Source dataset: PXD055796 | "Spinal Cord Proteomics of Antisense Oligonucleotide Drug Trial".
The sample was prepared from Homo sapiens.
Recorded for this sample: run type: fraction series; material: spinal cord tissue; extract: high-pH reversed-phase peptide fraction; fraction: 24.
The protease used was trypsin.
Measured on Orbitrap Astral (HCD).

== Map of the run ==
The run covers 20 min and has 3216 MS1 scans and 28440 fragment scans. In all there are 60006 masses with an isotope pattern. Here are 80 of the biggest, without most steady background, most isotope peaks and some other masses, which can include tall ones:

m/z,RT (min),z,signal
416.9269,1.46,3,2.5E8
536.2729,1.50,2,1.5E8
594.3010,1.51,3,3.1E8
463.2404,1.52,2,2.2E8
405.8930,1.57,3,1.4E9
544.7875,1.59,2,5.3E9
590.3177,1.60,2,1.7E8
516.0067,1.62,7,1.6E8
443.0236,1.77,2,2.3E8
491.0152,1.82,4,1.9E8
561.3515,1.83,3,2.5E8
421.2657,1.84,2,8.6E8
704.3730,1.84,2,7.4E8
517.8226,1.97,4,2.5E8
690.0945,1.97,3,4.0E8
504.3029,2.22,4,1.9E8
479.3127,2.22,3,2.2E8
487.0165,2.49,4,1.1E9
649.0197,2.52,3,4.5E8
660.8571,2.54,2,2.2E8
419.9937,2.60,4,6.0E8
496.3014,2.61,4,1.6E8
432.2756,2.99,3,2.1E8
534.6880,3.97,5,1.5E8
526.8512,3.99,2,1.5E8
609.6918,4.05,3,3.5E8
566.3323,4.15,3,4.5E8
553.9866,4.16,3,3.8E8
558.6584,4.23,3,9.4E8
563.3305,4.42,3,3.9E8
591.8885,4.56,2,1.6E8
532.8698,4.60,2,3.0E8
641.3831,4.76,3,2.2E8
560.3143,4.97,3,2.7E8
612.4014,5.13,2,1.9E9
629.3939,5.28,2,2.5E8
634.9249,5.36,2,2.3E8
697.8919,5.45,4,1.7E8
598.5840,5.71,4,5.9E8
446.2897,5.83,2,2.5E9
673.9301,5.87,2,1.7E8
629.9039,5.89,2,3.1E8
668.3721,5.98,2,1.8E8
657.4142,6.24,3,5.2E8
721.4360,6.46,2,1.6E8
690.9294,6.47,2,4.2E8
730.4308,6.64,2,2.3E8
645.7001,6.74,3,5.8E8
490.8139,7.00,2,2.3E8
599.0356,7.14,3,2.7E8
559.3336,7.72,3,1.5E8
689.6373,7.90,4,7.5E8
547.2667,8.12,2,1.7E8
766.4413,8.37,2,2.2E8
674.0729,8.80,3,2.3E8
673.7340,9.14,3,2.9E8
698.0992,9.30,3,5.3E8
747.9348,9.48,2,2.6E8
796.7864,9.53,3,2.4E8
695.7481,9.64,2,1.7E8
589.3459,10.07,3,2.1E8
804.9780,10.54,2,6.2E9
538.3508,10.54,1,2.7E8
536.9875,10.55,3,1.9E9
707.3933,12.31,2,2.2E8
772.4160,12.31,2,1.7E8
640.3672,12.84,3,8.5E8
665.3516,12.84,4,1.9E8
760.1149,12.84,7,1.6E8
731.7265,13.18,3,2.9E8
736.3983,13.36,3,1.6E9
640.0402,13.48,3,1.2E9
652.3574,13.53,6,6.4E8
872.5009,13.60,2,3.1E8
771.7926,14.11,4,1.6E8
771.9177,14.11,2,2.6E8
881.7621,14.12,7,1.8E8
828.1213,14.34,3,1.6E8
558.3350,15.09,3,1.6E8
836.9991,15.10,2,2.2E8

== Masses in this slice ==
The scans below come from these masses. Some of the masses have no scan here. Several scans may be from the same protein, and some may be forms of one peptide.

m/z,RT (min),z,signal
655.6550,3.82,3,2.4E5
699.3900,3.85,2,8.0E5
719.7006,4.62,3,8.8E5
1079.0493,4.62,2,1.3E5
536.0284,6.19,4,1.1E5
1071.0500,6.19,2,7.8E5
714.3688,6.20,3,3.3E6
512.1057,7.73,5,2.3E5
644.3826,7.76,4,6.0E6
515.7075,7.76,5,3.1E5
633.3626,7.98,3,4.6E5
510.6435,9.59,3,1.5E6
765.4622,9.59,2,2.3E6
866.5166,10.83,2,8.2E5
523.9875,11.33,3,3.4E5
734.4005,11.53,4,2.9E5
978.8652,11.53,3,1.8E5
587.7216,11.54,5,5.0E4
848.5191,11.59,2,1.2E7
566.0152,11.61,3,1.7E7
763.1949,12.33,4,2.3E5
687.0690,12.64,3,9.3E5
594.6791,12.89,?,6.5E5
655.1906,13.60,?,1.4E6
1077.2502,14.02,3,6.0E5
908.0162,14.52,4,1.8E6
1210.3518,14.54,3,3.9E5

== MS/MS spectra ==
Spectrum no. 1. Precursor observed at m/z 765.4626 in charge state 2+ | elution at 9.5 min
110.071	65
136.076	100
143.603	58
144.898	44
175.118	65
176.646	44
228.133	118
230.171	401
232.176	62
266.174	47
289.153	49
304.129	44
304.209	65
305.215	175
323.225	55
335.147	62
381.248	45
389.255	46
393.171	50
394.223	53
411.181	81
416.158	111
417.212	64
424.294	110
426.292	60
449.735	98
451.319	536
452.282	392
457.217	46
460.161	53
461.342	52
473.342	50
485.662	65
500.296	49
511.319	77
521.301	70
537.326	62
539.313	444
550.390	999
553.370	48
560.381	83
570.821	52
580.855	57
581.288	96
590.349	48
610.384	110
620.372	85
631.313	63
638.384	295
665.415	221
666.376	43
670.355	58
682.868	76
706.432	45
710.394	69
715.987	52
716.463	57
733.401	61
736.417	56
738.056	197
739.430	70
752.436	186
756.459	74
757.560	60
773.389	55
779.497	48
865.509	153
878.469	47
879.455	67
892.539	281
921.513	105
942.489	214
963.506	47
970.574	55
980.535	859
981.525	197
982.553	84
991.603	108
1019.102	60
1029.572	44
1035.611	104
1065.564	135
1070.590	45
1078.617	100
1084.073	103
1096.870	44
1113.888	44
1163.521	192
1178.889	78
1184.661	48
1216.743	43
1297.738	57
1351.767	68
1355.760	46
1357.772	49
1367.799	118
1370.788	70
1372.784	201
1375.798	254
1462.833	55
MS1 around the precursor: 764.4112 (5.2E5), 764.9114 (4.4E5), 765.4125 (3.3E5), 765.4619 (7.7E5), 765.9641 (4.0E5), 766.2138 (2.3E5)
Candidate sequences:
  (+304.21)-FSVNLDVK(+304.21), probability 99%
From: Alpha-crystallin B chain (CRYAB, P02511)
Fragment matches: 451.32 y1, 550.39 y2, 665.42 y3, 892.54 y5, 991.60 y6, 452.28 b1, 539.31 b2, 638.38 b3, 865.51 b5, 980.54 b6, 521.30 b2-H2O, 620.37 b3-H2O, 963.51 b6-NH3, 511.32 a2, 610.38 a3, 756.46 precursor-H2O^2, 228.13 int. NL, 305.22 intact tag

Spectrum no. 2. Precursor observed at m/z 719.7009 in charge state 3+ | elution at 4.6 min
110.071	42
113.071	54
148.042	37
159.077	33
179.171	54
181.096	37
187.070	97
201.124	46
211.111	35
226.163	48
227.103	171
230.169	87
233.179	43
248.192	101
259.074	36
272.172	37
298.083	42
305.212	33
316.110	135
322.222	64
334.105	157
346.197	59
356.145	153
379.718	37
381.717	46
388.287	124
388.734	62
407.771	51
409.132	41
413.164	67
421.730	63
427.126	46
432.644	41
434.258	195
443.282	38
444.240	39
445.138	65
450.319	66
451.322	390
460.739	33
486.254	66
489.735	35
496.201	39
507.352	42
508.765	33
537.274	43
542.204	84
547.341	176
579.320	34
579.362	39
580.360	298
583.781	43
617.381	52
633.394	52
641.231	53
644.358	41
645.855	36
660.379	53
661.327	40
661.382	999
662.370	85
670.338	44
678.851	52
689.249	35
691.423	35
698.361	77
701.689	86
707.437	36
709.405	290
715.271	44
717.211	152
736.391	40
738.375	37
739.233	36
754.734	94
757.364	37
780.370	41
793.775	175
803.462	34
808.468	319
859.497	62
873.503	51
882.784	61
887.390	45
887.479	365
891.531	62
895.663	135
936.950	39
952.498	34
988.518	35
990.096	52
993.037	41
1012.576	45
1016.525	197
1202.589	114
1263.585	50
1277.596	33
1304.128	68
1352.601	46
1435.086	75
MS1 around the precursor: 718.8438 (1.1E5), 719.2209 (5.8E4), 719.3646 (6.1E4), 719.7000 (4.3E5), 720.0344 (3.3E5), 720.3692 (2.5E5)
Candidate sequences:
  (+304.21)-ELNPEEGEM(+15.99)VEEK(+304.21), probability 99%
From: Microtubule-actin cross-linking factor 1, isoforms 1/2/3/4/5 (MACF1, Q9UPN3)
Fragment matches: 451.32 y1, 226.16 y1^2, 580.36 y2, 709.41 y3, 808.47 y4, 434.26 b1, 547.34 b2, 661.38 b3, 887.48 b5, 1016.53 b6, 1202.59 b8, 346.20 y3-H2O^2, 644.36 b3-NH3, 633.39 a3, 159.08 int. EG-CO, 187.07 int. EG, 227.10 int. PE, 334.11 int. GEM(+15.99), 356.15 int. PEE, 413.16 int. PEEG, 689.25 int. PEEGEM(+15.99), 305.21 intact tag

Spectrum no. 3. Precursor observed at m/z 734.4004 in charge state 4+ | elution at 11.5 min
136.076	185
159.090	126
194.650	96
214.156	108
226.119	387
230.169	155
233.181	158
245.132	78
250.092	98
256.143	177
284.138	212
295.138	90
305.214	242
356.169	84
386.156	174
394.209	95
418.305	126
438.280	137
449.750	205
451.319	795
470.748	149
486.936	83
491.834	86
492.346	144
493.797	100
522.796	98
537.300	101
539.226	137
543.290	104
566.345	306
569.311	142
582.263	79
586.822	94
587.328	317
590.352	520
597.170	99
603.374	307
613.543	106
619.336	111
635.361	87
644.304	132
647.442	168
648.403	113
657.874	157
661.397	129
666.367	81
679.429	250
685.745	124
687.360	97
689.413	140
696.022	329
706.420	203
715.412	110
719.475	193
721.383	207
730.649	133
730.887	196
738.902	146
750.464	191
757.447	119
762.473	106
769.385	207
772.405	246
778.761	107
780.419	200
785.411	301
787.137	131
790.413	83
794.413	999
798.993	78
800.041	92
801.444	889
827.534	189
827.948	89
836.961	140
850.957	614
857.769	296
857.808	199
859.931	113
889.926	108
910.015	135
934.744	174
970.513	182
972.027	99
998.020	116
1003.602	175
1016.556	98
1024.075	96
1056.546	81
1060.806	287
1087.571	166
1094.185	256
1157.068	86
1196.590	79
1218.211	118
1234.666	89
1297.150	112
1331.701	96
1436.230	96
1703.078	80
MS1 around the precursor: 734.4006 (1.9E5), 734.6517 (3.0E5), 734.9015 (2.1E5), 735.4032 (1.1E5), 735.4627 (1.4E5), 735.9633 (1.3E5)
Candidate sequences:
  (+304.21)-SITC(+57.02)IHGVWTQLPQC(+57.02)VAIDK(+304.21), probability 99%
From: Complement factor H (CFH, P08603)
Fragment matches: 451.32 y1, 566.35 y2, 679.43 y3, 750.46 y4, 569.31 y7^2, 1234.67 y8, 1016.56 b6, 586.82 b8^2, 794.41 b11^2, 850.96 b12^2, 780.42 y11-NH3^2, 721.38 b10-H2O^2, 785.41 b11-H2O^2, 159.09 imm(W), 305.21 intact tag

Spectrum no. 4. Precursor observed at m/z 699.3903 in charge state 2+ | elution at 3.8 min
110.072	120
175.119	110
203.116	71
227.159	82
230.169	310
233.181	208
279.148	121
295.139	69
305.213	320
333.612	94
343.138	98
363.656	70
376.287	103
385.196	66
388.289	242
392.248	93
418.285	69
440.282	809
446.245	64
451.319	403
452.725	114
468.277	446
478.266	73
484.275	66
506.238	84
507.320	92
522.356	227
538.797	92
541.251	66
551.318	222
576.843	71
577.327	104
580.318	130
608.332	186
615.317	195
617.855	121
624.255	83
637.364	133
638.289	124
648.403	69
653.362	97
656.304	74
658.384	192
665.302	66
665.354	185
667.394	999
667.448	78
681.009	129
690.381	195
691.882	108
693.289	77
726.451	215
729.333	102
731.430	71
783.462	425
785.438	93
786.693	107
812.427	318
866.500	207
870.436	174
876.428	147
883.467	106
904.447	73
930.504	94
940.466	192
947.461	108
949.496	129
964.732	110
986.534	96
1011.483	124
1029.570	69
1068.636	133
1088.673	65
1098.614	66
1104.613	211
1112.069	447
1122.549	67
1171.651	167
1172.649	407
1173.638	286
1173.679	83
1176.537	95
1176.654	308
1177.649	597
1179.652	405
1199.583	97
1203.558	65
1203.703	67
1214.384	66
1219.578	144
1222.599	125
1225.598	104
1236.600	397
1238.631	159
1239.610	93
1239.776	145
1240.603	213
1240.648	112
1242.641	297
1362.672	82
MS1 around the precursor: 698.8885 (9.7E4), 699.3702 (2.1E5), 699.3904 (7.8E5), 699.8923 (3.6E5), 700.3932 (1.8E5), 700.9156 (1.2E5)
Candidate sequences:
  (+304.21)-YM(+15.99)GGFAK(+304.21), probability 98%
From: NADH dehydrogenase [ubiquinone] 1 beta subcomplex subunit 3 (NDUFB3, O43676)
Fragment matches: 451.32 y1, 522.36 y2, 726.45 y4, 783.46 y5, 930.50 y6, 468.28 b1, 615.32 b2, 876.43 b5, 947.46 b6, 866.50 y6-CH4SO, 551.32 b2-CH4SO, 608.33 b3-CH4SO, 665.35 b4-CH4SO, 812.43 b5-CH4SO, 883.47 b6-CH4SO, 440.28 a1, 667.39 precursor-CH4SO^2, 690.38 precursor-H2O^2, 305.21 intact tag

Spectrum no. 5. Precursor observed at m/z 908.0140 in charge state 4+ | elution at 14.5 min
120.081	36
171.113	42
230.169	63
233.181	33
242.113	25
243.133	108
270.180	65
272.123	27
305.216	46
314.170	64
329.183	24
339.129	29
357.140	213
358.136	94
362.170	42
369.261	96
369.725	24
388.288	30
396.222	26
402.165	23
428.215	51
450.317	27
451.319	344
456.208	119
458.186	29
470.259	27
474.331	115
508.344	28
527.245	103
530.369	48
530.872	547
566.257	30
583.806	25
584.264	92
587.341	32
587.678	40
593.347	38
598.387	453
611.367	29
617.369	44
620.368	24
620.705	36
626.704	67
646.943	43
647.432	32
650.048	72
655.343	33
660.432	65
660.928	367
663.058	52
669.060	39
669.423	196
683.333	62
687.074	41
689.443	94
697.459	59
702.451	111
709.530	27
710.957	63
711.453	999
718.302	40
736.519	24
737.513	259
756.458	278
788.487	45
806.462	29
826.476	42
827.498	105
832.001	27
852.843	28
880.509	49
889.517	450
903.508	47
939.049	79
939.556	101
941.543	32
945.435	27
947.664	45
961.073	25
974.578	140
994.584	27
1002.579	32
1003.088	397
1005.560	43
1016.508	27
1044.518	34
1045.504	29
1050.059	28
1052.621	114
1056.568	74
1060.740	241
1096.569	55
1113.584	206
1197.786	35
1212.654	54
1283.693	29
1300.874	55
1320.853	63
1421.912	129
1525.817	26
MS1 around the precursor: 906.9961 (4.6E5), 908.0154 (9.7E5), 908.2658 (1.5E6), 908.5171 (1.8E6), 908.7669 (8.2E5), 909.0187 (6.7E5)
Candidate sequences:
  (+304.21)-K(+304.21)PLLPYTPGSDVAGVIEAVGDNASAFK(+304.21), probability 99%
From: Quinone oxidoreductase (CRYZ, Q08257)
Fragment matches: 451.32 y1, 598.39 y2, 669.42 y3, 756.46 y4, 827.50 y5, 941.54 y6, 1056.57 y7, 1113.58 y8, 1212.65 y9, 1283.69 y10, 1525.82 y12, 737.51 b1, 369.26 b1^2, 947.66 b3, 474.33 b3^2, 1060.74 b4, 530.87 b4^2, 1320.85 b6, 660.93 b6^2, 1421.91 b7, 711.45 b7^2, 788.49 b9^2, 832.00 b10^2, 889.52 b11^2, 939.05 b12^2, 974.58 b13^2, 1003.09 b14^2, 1052.62 b15^2, 369.73 y4-H2O^2, 1096.57 y8-NH3, 702.45 b7-H2O^2, 880.51 b11-H2O^2, 994.58 b14-NH3^2, 709.53 a1, 903.51 precursor-H2O^4, 171.11 int. VA, 242.11 int. PGS, 243.13 int. IE, 270.18 int. GVI, 272.12 int. VGD, 314.17 int. IEA, 357.14 int. PGSD, 358.14 int. GDNA, 362.17 int. PYT, 456.21 int. PGSDV, 527.25 int. PGSDVA, 120.08 imm(F), 305.22 intact tag, 939.56 b12^2 13C

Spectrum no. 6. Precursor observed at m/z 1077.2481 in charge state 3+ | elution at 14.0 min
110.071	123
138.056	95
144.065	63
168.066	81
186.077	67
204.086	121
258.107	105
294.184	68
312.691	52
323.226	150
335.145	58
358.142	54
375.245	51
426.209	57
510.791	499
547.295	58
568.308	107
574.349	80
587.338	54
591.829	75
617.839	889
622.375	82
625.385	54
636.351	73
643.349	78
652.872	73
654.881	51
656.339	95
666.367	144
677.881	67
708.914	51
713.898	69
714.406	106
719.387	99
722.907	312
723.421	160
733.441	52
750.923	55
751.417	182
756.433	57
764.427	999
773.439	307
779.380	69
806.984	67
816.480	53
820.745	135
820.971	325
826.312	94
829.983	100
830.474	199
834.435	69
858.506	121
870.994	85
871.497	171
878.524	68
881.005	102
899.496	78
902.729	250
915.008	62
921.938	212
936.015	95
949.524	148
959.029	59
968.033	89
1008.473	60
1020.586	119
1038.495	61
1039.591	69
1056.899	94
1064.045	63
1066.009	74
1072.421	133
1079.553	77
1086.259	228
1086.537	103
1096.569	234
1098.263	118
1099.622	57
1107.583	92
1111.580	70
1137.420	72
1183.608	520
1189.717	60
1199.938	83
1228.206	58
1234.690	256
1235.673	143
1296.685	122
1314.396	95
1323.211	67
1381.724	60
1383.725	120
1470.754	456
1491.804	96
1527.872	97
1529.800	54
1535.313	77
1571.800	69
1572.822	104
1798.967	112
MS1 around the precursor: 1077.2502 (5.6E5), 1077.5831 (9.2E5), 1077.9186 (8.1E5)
Candidate sequences:
  (+304.21)-YRIPADVDPLTITSSLSS(-18.01)DGVLTVNGPR, probability 50%
  (+304.21)-YRIPADVDPLTITSSLSSD(-18.01)GVLTVNGPR, probability 35%
  something else, probability 15%
From: Alpha-crystallin B chain (CRYAB, P02511)
Fragment matches (first sequence): 643.35 y6, 756.43 y7, 1096.57 y11, 1183.61 y12, 1296.69 y13, 1383.73 y14, 1470.75 y15, 1571.80 y16, 1381.72 y27^2, 312.69 b2^2, 1020.59 b6, 510.79 b6^2, 1234.69 b8, 617.84 b8^2, 666.37 b9^2, 722.91 b10^2, 773.44 b11^2, 829.98 b12^2, 426.21 y4-NH3, 1079.55 y11-NH3, 834.44 y17-NH3^2, 713.90 b10-H2O^2, 714.41 b10-NH3^2, 764.43 b11-H2O^2, 820.97 b12-H2O^2, 871.50 b13-H2O^2, 915.01 b14-H2O^2, 959.03 b15-NH3^2

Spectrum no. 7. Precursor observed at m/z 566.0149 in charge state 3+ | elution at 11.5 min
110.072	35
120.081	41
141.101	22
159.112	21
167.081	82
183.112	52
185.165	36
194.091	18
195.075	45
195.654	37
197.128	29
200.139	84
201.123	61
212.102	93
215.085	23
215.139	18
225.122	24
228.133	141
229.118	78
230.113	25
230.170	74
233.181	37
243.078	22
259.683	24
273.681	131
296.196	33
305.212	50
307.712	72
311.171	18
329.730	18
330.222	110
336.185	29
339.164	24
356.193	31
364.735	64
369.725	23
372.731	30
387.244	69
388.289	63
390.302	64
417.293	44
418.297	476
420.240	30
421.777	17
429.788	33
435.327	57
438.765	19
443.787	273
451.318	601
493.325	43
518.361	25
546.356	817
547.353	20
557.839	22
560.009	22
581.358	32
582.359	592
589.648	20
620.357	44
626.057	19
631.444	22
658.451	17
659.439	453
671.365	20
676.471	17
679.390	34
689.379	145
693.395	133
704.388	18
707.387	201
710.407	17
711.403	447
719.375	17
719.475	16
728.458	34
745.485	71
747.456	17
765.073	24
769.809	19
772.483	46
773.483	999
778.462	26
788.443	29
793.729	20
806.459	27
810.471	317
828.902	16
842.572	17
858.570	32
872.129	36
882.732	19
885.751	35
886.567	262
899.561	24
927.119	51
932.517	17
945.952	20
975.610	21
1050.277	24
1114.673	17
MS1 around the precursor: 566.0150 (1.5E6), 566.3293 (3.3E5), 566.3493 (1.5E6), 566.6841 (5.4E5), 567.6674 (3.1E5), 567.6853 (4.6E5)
Candidate sequences:
  (+304.21)-LQLNIVEMK(+304.21), probability 99%
From: N(G),N(G)-dimethylarginine dimethylaminohydrolase 1 (DDAH1, O94760)
Fragment matches: 451.32 y1, 582.36 y2, 711.40 y3, 810.47 y4, 418.30 b1, 546.36 b2, 659.44 b3, 773.48 b4, 886.57 b5, 1114.67 b7, 693.40 y3-H2O, 390.30 a1, 518.36 a2, 631.44 a3, 745.49 a4, 858.57 a5, 560.01 precursor-H2O^3, 200.14 int. LN-CO, 201.12 int. VE-CO, 228.13 int. LN, 229.12 int. VE, 356.19 int. QLN, 305.21 intact tag

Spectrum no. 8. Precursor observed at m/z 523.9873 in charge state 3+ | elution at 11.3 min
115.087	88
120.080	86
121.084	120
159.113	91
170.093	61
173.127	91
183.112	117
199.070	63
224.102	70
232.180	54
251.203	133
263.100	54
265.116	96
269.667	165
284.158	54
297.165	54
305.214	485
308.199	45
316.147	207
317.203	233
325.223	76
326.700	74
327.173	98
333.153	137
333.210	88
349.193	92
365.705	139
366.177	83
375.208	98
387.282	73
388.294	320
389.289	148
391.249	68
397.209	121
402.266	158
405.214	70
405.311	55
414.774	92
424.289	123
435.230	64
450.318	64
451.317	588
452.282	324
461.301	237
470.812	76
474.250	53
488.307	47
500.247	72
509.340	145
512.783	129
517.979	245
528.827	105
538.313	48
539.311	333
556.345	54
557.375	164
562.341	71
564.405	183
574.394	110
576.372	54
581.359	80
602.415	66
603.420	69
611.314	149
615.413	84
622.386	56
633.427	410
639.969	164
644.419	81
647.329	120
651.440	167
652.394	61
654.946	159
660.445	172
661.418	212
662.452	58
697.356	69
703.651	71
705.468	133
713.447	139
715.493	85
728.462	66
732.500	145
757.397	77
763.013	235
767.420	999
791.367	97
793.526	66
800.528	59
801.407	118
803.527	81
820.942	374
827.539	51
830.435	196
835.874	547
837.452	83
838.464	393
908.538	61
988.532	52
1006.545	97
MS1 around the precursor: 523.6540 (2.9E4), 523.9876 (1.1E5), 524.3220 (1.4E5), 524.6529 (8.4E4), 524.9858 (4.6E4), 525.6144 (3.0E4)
Candidate sequences:
  (+304.21)-FSLDAVS(-18.01)LK(+304.21), probability 90%
From: Cytoplasmic dynein 1 light intermediate chain 1 (DYNC1LI1, Q9Y6G9)
Fragment matches: 451.32 y1, 564.41 y2, 633.43 y3, 732.50 y4, 803.53 y5, 402.27 y5^2, 452.28 b1, 539.31 b2, 652.39 b3, 767.42 b4, 838.46 b5, 1006.55 b7, 615.41 y3-H2O, 988.53 b7-H2O, 424.29 a1, 517.98 precursor-H2O^3, 316.15 int. SLD, 120.08 imm(F), 305.21 intact tag

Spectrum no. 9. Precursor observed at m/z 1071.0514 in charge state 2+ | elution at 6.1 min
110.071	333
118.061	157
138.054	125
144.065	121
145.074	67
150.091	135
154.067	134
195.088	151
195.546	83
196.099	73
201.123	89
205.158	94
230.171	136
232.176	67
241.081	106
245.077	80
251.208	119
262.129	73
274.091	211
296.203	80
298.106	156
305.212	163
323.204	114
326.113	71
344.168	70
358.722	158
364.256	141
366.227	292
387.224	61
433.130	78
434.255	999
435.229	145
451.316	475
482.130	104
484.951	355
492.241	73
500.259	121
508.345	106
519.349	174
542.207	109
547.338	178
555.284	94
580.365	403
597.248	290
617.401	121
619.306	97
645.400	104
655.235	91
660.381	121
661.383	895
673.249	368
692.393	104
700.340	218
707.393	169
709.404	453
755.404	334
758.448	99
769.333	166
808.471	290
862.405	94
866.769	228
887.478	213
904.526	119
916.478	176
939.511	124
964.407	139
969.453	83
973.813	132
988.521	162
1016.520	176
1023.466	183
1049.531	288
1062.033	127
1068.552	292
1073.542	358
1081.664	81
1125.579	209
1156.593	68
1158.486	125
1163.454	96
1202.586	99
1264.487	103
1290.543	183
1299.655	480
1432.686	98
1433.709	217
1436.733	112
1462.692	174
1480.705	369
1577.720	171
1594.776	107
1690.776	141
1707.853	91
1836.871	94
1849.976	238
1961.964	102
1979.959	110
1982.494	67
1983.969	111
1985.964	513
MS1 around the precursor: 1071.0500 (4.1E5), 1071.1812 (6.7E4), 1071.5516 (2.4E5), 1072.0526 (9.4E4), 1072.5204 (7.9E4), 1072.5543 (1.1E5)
Compared with scan 2, this peptide measures about 15.99 Da lighter. Shared peaks include that scan's b3, b5, b6, b8, y1, y2, y3 and y4.
Candidate sequences:
  (+304.21)-ELNPEEGEMVEEK(+304.21), probability 99%
From: Microtubule-actin cross-linking factor 1, isoforms 1/2/3/4/5 (MACF1, Q9UPN3)
Fragment matches: 451.32 y1, 580.37 y2, 709.40 y3, 808.47 y4, 939.51 y5, 1068.55 y6, 1125.58 y7, 1480.71 y10, 1594.78 y11, 1707.85 y12, 434.26 b1, 547.34 b2, 661.38 b3, 887.48 b5, 1016.52 b6, 1073.54 b7, 1202.59 b8, 1432.69 b10, 1690.78 b12, 619.31 y8-NH3^2, 1462.69 y10-H2O, 1577.72 y11-NH3, 519.35 a2, 988.52 a6, 1062.03 precursor-H2O^2, 542.21 int. PEEGE, 673.25 int. PEEGEM, 305.21 intact tag

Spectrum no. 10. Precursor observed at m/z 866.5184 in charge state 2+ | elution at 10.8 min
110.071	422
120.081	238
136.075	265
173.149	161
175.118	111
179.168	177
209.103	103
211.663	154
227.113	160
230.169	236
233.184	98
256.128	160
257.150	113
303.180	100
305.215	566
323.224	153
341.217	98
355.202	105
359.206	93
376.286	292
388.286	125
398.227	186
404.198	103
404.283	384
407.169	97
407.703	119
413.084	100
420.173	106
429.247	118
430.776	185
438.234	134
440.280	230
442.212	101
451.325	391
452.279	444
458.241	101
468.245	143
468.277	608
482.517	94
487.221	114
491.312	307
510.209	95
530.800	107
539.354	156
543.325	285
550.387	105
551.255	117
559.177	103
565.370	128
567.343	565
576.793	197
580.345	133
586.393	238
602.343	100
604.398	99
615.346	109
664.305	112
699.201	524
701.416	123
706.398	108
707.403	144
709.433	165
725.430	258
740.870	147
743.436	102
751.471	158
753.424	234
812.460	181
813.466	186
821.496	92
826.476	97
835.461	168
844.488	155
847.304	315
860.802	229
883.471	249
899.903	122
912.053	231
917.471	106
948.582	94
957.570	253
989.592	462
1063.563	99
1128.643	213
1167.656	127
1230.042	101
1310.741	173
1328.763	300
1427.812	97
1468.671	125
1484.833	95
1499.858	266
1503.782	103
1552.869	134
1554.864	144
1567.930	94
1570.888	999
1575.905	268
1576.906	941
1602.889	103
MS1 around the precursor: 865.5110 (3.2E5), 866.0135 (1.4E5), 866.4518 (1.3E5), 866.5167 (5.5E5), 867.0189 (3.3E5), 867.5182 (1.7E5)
Candidate sequences:
  (+304.21)-VSIGNITLSPAISR, probability 99%
From: F-BAR domain only protein 2 (FCHO2, Q0JRZ9)
Fragment matches: 175.12 y1, 543.33 y5, 743.44 y7, 844.49 y8, 957.57 y9, 1128.64 y11, 1328.76 y13, 404.28 b1, 491.31 b2, 604.40 b3, 989.59 b7, 429.25 y4-NH3, 725.43 y7-H2O, 826.48 y8-H2O, 1310.74 y13-H2O, 586.39 b3-H2O, 376.29 a1, 305.22 intact tag

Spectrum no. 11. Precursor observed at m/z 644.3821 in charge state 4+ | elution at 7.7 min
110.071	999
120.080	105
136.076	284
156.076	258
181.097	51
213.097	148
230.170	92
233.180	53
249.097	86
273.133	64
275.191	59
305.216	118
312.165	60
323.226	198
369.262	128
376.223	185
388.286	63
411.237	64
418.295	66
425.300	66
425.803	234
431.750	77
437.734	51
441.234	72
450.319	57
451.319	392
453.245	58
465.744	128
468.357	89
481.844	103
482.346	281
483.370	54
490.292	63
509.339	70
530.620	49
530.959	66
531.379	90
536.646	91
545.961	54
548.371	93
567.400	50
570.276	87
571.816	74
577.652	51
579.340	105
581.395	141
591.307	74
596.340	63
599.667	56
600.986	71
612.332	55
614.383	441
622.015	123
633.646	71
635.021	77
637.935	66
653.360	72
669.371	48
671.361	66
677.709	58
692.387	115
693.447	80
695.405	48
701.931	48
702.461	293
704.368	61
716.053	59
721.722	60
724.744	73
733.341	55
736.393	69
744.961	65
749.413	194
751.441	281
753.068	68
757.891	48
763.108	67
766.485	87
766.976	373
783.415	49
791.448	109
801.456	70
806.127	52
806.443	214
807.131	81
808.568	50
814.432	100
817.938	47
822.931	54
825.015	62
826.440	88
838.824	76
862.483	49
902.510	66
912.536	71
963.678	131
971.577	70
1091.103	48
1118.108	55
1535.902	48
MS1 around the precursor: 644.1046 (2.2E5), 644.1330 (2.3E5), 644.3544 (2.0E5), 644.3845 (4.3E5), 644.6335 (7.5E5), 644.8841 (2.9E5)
Candidate sequences:
  (+304.21)-K(+304.21)IIPTLEEYQHYK(+304.21), probability 99%
From: a variant or close relative of Heterogeneous nuclear ribonucleoprotein K (HNRNPK, P61978)
Fragment matches: 451.32 y1, 614.38 y2, 751.44 y3, 376.22 y3^2, 757.89 y9^2, 369.26 b1^2, 425.80 b2^2, 963.68 b3, 482.35 b3^2, 581.40 b5^2, 637.94 b6^2, 702.46 b7^2, 766.98 b8^2, 912.54 b10^2, 862.48 y4-NH3, 693.45 b7-H2O^2, 441.23 int. PTLE, 570.28 int. PTLEE, 733.34 int. PTLEEY, 110.07 imm(H), 136.08 imm(Y), 305.22 intact tag

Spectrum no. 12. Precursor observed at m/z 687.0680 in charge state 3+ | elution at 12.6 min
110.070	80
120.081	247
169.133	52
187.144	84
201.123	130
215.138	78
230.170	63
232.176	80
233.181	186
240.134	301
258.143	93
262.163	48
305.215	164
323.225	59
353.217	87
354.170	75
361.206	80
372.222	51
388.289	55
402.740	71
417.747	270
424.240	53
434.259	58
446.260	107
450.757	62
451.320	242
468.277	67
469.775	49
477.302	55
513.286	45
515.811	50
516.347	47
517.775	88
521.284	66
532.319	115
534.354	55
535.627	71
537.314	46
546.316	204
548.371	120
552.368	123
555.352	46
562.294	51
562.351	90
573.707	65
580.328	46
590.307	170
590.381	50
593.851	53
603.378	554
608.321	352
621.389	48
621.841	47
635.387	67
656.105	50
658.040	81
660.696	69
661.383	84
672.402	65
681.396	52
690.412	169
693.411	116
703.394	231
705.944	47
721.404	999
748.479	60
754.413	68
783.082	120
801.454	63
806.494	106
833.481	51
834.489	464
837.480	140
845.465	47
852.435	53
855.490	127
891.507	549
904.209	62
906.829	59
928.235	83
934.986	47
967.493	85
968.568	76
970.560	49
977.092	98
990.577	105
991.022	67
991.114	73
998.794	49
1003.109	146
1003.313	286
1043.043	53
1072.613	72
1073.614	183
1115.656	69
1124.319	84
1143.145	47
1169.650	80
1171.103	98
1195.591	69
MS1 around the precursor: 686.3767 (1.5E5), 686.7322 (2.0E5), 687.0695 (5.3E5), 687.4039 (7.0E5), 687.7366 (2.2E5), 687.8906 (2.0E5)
Candidate sequences:
  (+304.21)-ESSIIGVTLFSS(-18.01)TK(+304.21), probability 60%
  (+304.21)-ESSIIGVTLFSST(-18.01)K(+304.21), probability 15%
  (+304.21)-ESSIIGVTLFS(-18.01)STK(+304.21), probability 10%
From: Quinone oxidoreductase (CRYZ, Q08257)
Fragment matches (first sequence): 451.32 y1, 552.37 y2, 621.39 y3, 855.49 y5, 968.57 y6, 434.26 b1, 521.28 b2, 608.32 b3, 721.40 b4, 834.49 b5, 891.51 b6, 990.58 b7, 534.35 y2-H2O, 603.38 y3-H2O, 690.41 y4-H2O, 837.48 y5-H2O, 661.38 y10-NH3^2, 590.31 b3-H2O, 703.39 b4-H2O, 1073.61 b8-H2O, 580.33 a3, 693.41 a4, 806.49 a5, 681.40 precursor-NH3^3, 187.14 int. TL-CO, 201.12 int. SI, 215.14 int. TL, 240.13 int. GVT-H2O, 258.14 int. GVT, 120.08 imm(F), 305.22 intact tag

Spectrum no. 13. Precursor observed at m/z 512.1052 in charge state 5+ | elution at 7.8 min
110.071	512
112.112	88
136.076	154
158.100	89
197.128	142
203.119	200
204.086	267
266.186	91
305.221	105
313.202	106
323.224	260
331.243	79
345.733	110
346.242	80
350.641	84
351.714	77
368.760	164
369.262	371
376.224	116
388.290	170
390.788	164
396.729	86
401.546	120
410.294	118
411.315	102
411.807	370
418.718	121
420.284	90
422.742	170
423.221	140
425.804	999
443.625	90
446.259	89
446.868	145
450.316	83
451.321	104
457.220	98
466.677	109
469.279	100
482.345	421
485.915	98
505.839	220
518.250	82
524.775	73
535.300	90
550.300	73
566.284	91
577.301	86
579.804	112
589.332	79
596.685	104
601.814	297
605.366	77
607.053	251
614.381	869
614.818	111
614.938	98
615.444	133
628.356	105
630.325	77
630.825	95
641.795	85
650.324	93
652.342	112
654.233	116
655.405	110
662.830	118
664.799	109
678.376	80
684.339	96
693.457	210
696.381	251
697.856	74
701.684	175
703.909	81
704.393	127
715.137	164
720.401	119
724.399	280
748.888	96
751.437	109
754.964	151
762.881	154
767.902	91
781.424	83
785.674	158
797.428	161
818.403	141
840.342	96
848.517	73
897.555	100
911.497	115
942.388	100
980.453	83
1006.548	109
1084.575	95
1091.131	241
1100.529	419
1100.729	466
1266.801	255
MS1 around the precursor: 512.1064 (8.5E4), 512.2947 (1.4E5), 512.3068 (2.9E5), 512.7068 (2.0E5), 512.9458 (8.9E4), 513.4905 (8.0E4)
Against scan 11, this peptide measures about 18.01 Da lighter. Shared peaks include that scan's b1^2, b2^2, b3^2, y1, y2, y3 and y3^2. Shifted by that mass, divided by the ion's charge: scan 11's b7^2 to 693.46, y9^2 to 748.89.
Candidate sequences:
  (+304.21)-K(+304.21)IIPT(-18.01)LEEYQHYK(+304.21), probability 55%
  (+304.21)-K(+304.21)IIPTLE(-18.01)EYQHYK(+304.21), probability 20%
  (+304.21)-K(+304.21)IIPTLEE(-18.01)YQHYK(+304.21), probability 10%
From: a variant or close relative of Heterogeneous nuclear ribonucleoprotein K (HNRNPK, P61978)
Fragment matches (first sequence): 451.32 y1, 614.38 y2, 751.44 y3, 376.22 y3^2, 748.89 y9^2, 797.43 y10^2, 369.26 b1^2, 425.80 b2^2, 482.35 b3^2, 693.46 b7^2, 577.30 y6-H2O^2, 423.22 int. PT(-18.01)LE, 110.07 imm(H), 136.08 imm(Y)

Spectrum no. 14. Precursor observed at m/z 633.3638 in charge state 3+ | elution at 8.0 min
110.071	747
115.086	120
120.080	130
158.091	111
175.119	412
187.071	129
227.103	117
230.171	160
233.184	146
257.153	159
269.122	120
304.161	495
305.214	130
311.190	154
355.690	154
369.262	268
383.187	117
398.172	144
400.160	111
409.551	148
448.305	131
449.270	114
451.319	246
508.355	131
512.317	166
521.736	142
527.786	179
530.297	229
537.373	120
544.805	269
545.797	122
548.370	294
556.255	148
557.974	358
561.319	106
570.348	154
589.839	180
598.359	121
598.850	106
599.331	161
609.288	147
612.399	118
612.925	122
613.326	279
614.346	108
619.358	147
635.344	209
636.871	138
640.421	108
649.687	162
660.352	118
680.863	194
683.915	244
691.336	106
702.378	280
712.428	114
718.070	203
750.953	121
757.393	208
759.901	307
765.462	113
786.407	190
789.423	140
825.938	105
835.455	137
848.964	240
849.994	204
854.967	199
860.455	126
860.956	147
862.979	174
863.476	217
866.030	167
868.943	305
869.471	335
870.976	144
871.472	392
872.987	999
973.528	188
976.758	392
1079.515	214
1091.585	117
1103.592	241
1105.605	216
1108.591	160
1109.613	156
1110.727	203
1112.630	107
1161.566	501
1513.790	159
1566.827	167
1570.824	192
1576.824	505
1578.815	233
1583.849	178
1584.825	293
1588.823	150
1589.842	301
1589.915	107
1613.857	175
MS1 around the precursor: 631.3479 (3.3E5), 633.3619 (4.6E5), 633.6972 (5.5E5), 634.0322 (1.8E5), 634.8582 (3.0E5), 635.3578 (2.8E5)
Candidate sequences:
  (+304.21)-K(+304.21)WWSAVVEER, probability 90%
From: Protein 4.2 (EPB42, P16452)
Fragment matches: 175.12 y1, 304.16 y2, 702.38 y6, 1161.57 y9, 369.26 b1^2, 598.85 b4^2, 683.92 b6^2, 158.09 y1-NH3, 613.33 y5-H2O, 305.21 intact tag

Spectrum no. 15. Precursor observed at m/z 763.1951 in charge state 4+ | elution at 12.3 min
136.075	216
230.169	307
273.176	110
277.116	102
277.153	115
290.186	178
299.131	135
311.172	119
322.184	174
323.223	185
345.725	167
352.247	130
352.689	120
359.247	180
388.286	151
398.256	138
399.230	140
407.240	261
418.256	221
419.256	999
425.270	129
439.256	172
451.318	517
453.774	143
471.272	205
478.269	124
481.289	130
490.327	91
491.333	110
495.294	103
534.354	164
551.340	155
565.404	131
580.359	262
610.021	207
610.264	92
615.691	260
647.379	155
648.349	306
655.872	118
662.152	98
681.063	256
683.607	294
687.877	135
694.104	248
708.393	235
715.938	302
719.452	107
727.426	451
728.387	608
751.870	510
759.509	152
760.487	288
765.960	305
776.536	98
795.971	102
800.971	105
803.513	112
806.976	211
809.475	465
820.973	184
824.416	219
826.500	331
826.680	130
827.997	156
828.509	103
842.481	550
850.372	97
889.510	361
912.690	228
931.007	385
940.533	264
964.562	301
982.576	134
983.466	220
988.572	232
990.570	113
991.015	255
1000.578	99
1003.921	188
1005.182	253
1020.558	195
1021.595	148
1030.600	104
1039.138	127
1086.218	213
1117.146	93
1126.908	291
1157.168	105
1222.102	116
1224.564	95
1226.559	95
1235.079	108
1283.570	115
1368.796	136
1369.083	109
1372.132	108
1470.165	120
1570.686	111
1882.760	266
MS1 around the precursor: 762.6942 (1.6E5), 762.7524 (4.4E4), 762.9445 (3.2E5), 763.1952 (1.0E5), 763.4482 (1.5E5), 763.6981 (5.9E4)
Candidate sequences:
  (+304.21)-NPPDIVGK(+304.21)TSQVTLYVFEK(+304.21) via the M+2 peak, probability 95%
From: Myelin protein P0 (MPZ, P25189)
Fragment matches: 451.32 y1, 580.36 y2, 727.43 y3, 826.50 y4, 419.26 b1, 728.39 b4, 940.53 b6, 765.96 b9^2, 809.48 b10^2, 800.97 b10-NH3^2, 964.56 b13-H2O^2, 1021.60 b14-NH3^2, 136.08 imm(Y)

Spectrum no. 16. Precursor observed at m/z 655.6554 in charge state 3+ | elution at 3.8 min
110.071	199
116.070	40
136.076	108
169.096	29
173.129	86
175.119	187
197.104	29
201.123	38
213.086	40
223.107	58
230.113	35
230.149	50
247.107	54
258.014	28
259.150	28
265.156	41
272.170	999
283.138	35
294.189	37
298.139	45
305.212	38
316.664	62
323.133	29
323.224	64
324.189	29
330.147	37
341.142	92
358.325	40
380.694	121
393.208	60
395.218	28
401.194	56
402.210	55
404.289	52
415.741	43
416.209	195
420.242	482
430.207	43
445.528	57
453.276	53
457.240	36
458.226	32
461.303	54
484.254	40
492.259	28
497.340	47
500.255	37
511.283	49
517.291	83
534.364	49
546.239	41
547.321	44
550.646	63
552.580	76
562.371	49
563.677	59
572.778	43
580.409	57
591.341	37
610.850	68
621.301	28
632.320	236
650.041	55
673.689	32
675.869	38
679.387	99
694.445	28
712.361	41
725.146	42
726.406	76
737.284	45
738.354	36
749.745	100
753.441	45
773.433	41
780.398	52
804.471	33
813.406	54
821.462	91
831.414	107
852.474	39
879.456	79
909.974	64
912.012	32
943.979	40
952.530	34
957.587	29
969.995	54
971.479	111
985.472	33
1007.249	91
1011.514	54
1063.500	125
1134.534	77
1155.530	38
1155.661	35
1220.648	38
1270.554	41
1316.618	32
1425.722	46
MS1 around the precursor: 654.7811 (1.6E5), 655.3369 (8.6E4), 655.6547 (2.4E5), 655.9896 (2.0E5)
Candidate sequences:
  (+304.21)-DPDQAASYTVEPDPR, probability 99%
From: Polyamine-transporting ATPase 13A2 (ATP13A2, Q9NQ11)
Fragment matches: 175.12 y1, 272.17 y2, 484.25 y4, 712.36 y6, 813.41 y7, 1063.50 y9, 1134.53 y10, 420.24 b1, 517.29 b2, 632.32 b3, 831.41 b5, 1316.62 y12-NH3, 971.48 b7-H2O, 230.11 int. AAS, 341.14 int. PDQ, 136.08 imm(Y), 305.21 intact tag

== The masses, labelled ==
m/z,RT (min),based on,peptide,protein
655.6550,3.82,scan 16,(+304.21)-DPDQAASYTVEPDPR,ATP13A2
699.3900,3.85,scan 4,(+304.21)-YM(+15.99)GGFAK(+304.21),NDUFB3
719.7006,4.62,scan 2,(+304.21)-ELNPEEGEM(+15.99)VEEK(+304.21),MACF1
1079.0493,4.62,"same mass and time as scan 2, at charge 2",(+304.21)-ELNPEEGEM(+15.99)VEEK(+304.21),MACF1
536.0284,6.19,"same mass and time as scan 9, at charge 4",(+304.21)-ELNPEEGEMVEEK(+304.21),MACF1
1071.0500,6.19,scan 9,(+304.21)-ELNPEEGEMVEEK(+304.21),MACF1
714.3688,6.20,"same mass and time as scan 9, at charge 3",(+304.21)-ELNPEEGEMVEEK(+304.21),MACF1
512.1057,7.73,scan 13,(+304.21)-K(+304.21)IIPT(-18.01)LEEYQHYK(+304.21) (site uncertain),a variant or close relative of HNRNPK
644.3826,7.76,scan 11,(+304.21)-K(+304.21)IIPTLEEYQHYK(+304.21),a variant or close relative of HNRNPK
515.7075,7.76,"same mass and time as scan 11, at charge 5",(+304.21)-K(+304.21)IIPTLEEYQHYK(+304.21),a variant or close relative of HNRNPK
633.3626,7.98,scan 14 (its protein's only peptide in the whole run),(+304.21)-K(+304.21)WWSAVVEER,EPB42 (rests on one peptide)
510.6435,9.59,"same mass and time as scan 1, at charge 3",(+304.21)-FSVNLDVK(+304.21),CRYAB
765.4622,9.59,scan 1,(+304.21)-FSVNLDVK(+304.21),CRYAB
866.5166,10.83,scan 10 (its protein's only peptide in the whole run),(+304.21)-VSIGNITLSPAISR,FCHO2 (rests on one peptide)
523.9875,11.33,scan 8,(+304.21)-FSLDAVS(-18.01)LK(+304.21),DYNC1LI1
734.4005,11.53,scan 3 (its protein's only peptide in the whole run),(+304.21)-SITC(+57.02)IHGVWTQLPQC(+57.02)VAIDK(+304.21),CFH (rests on one peptide)
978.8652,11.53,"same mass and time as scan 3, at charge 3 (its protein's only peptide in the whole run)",(+304.21)-SITC(+57.02)IHGVWTQLPQC(+57.02)VAIDK(+304.21),CFH (rests on one peptide)
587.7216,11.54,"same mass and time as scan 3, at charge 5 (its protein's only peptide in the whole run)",(+304.21)-SITC(+57.02)IHGVWTQLPQC(+57.02)VAIDK(+304.21),CFH (rests on one peptide)
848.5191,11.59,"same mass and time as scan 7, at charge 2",(+304.21)-LQLNIVEMK(+304.21),DDAH1
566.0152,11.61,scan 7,(+304.21)-LQLNIVEMK(+304.21),DDAH1
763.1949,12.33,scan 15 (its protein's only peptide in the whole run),(+304.21)-NPPDIVGK(+304.21)TSQVTLYVFEK(+304.21) via the M+2 peak,MPZ (rests on one peptide)
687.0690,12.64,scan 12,(+304.21)-ESSIIGVTLFSS(-18.01)TK(+304.21) (site uncertain),CRYZ
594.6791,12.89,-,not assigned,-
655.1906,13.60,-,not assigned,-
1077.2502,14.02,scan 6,(+304.21)-YRIPADVDPLTITSSLSS(-18.01)DGVLTVNGPR (site uncertain),CRYAB
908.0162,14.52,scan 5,(+304.21)-K(+304.21)PLLPYTPGSDVAGVIEAVGDNASAFK(+304.21),CRYZ
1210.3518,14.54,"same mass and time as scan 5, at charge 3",(+304.21)-K(+304.21)PLLPYTPGSDVAGVIEAVGDNASAFK(+304.21),CRYZ

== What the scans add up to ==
- Scans 1 and 6: 2 peptides of Alpha-crystallin B chain (CRYAB, P02511). These scans cover residues 75-82 and 122-149 of its 175 residues.
- Scans 5 and 12: 2 peptides of Quinone oxidoreductase (CRYZ, Q08257). These scans cover residues 62-88 and 263-276 of its 329 residues.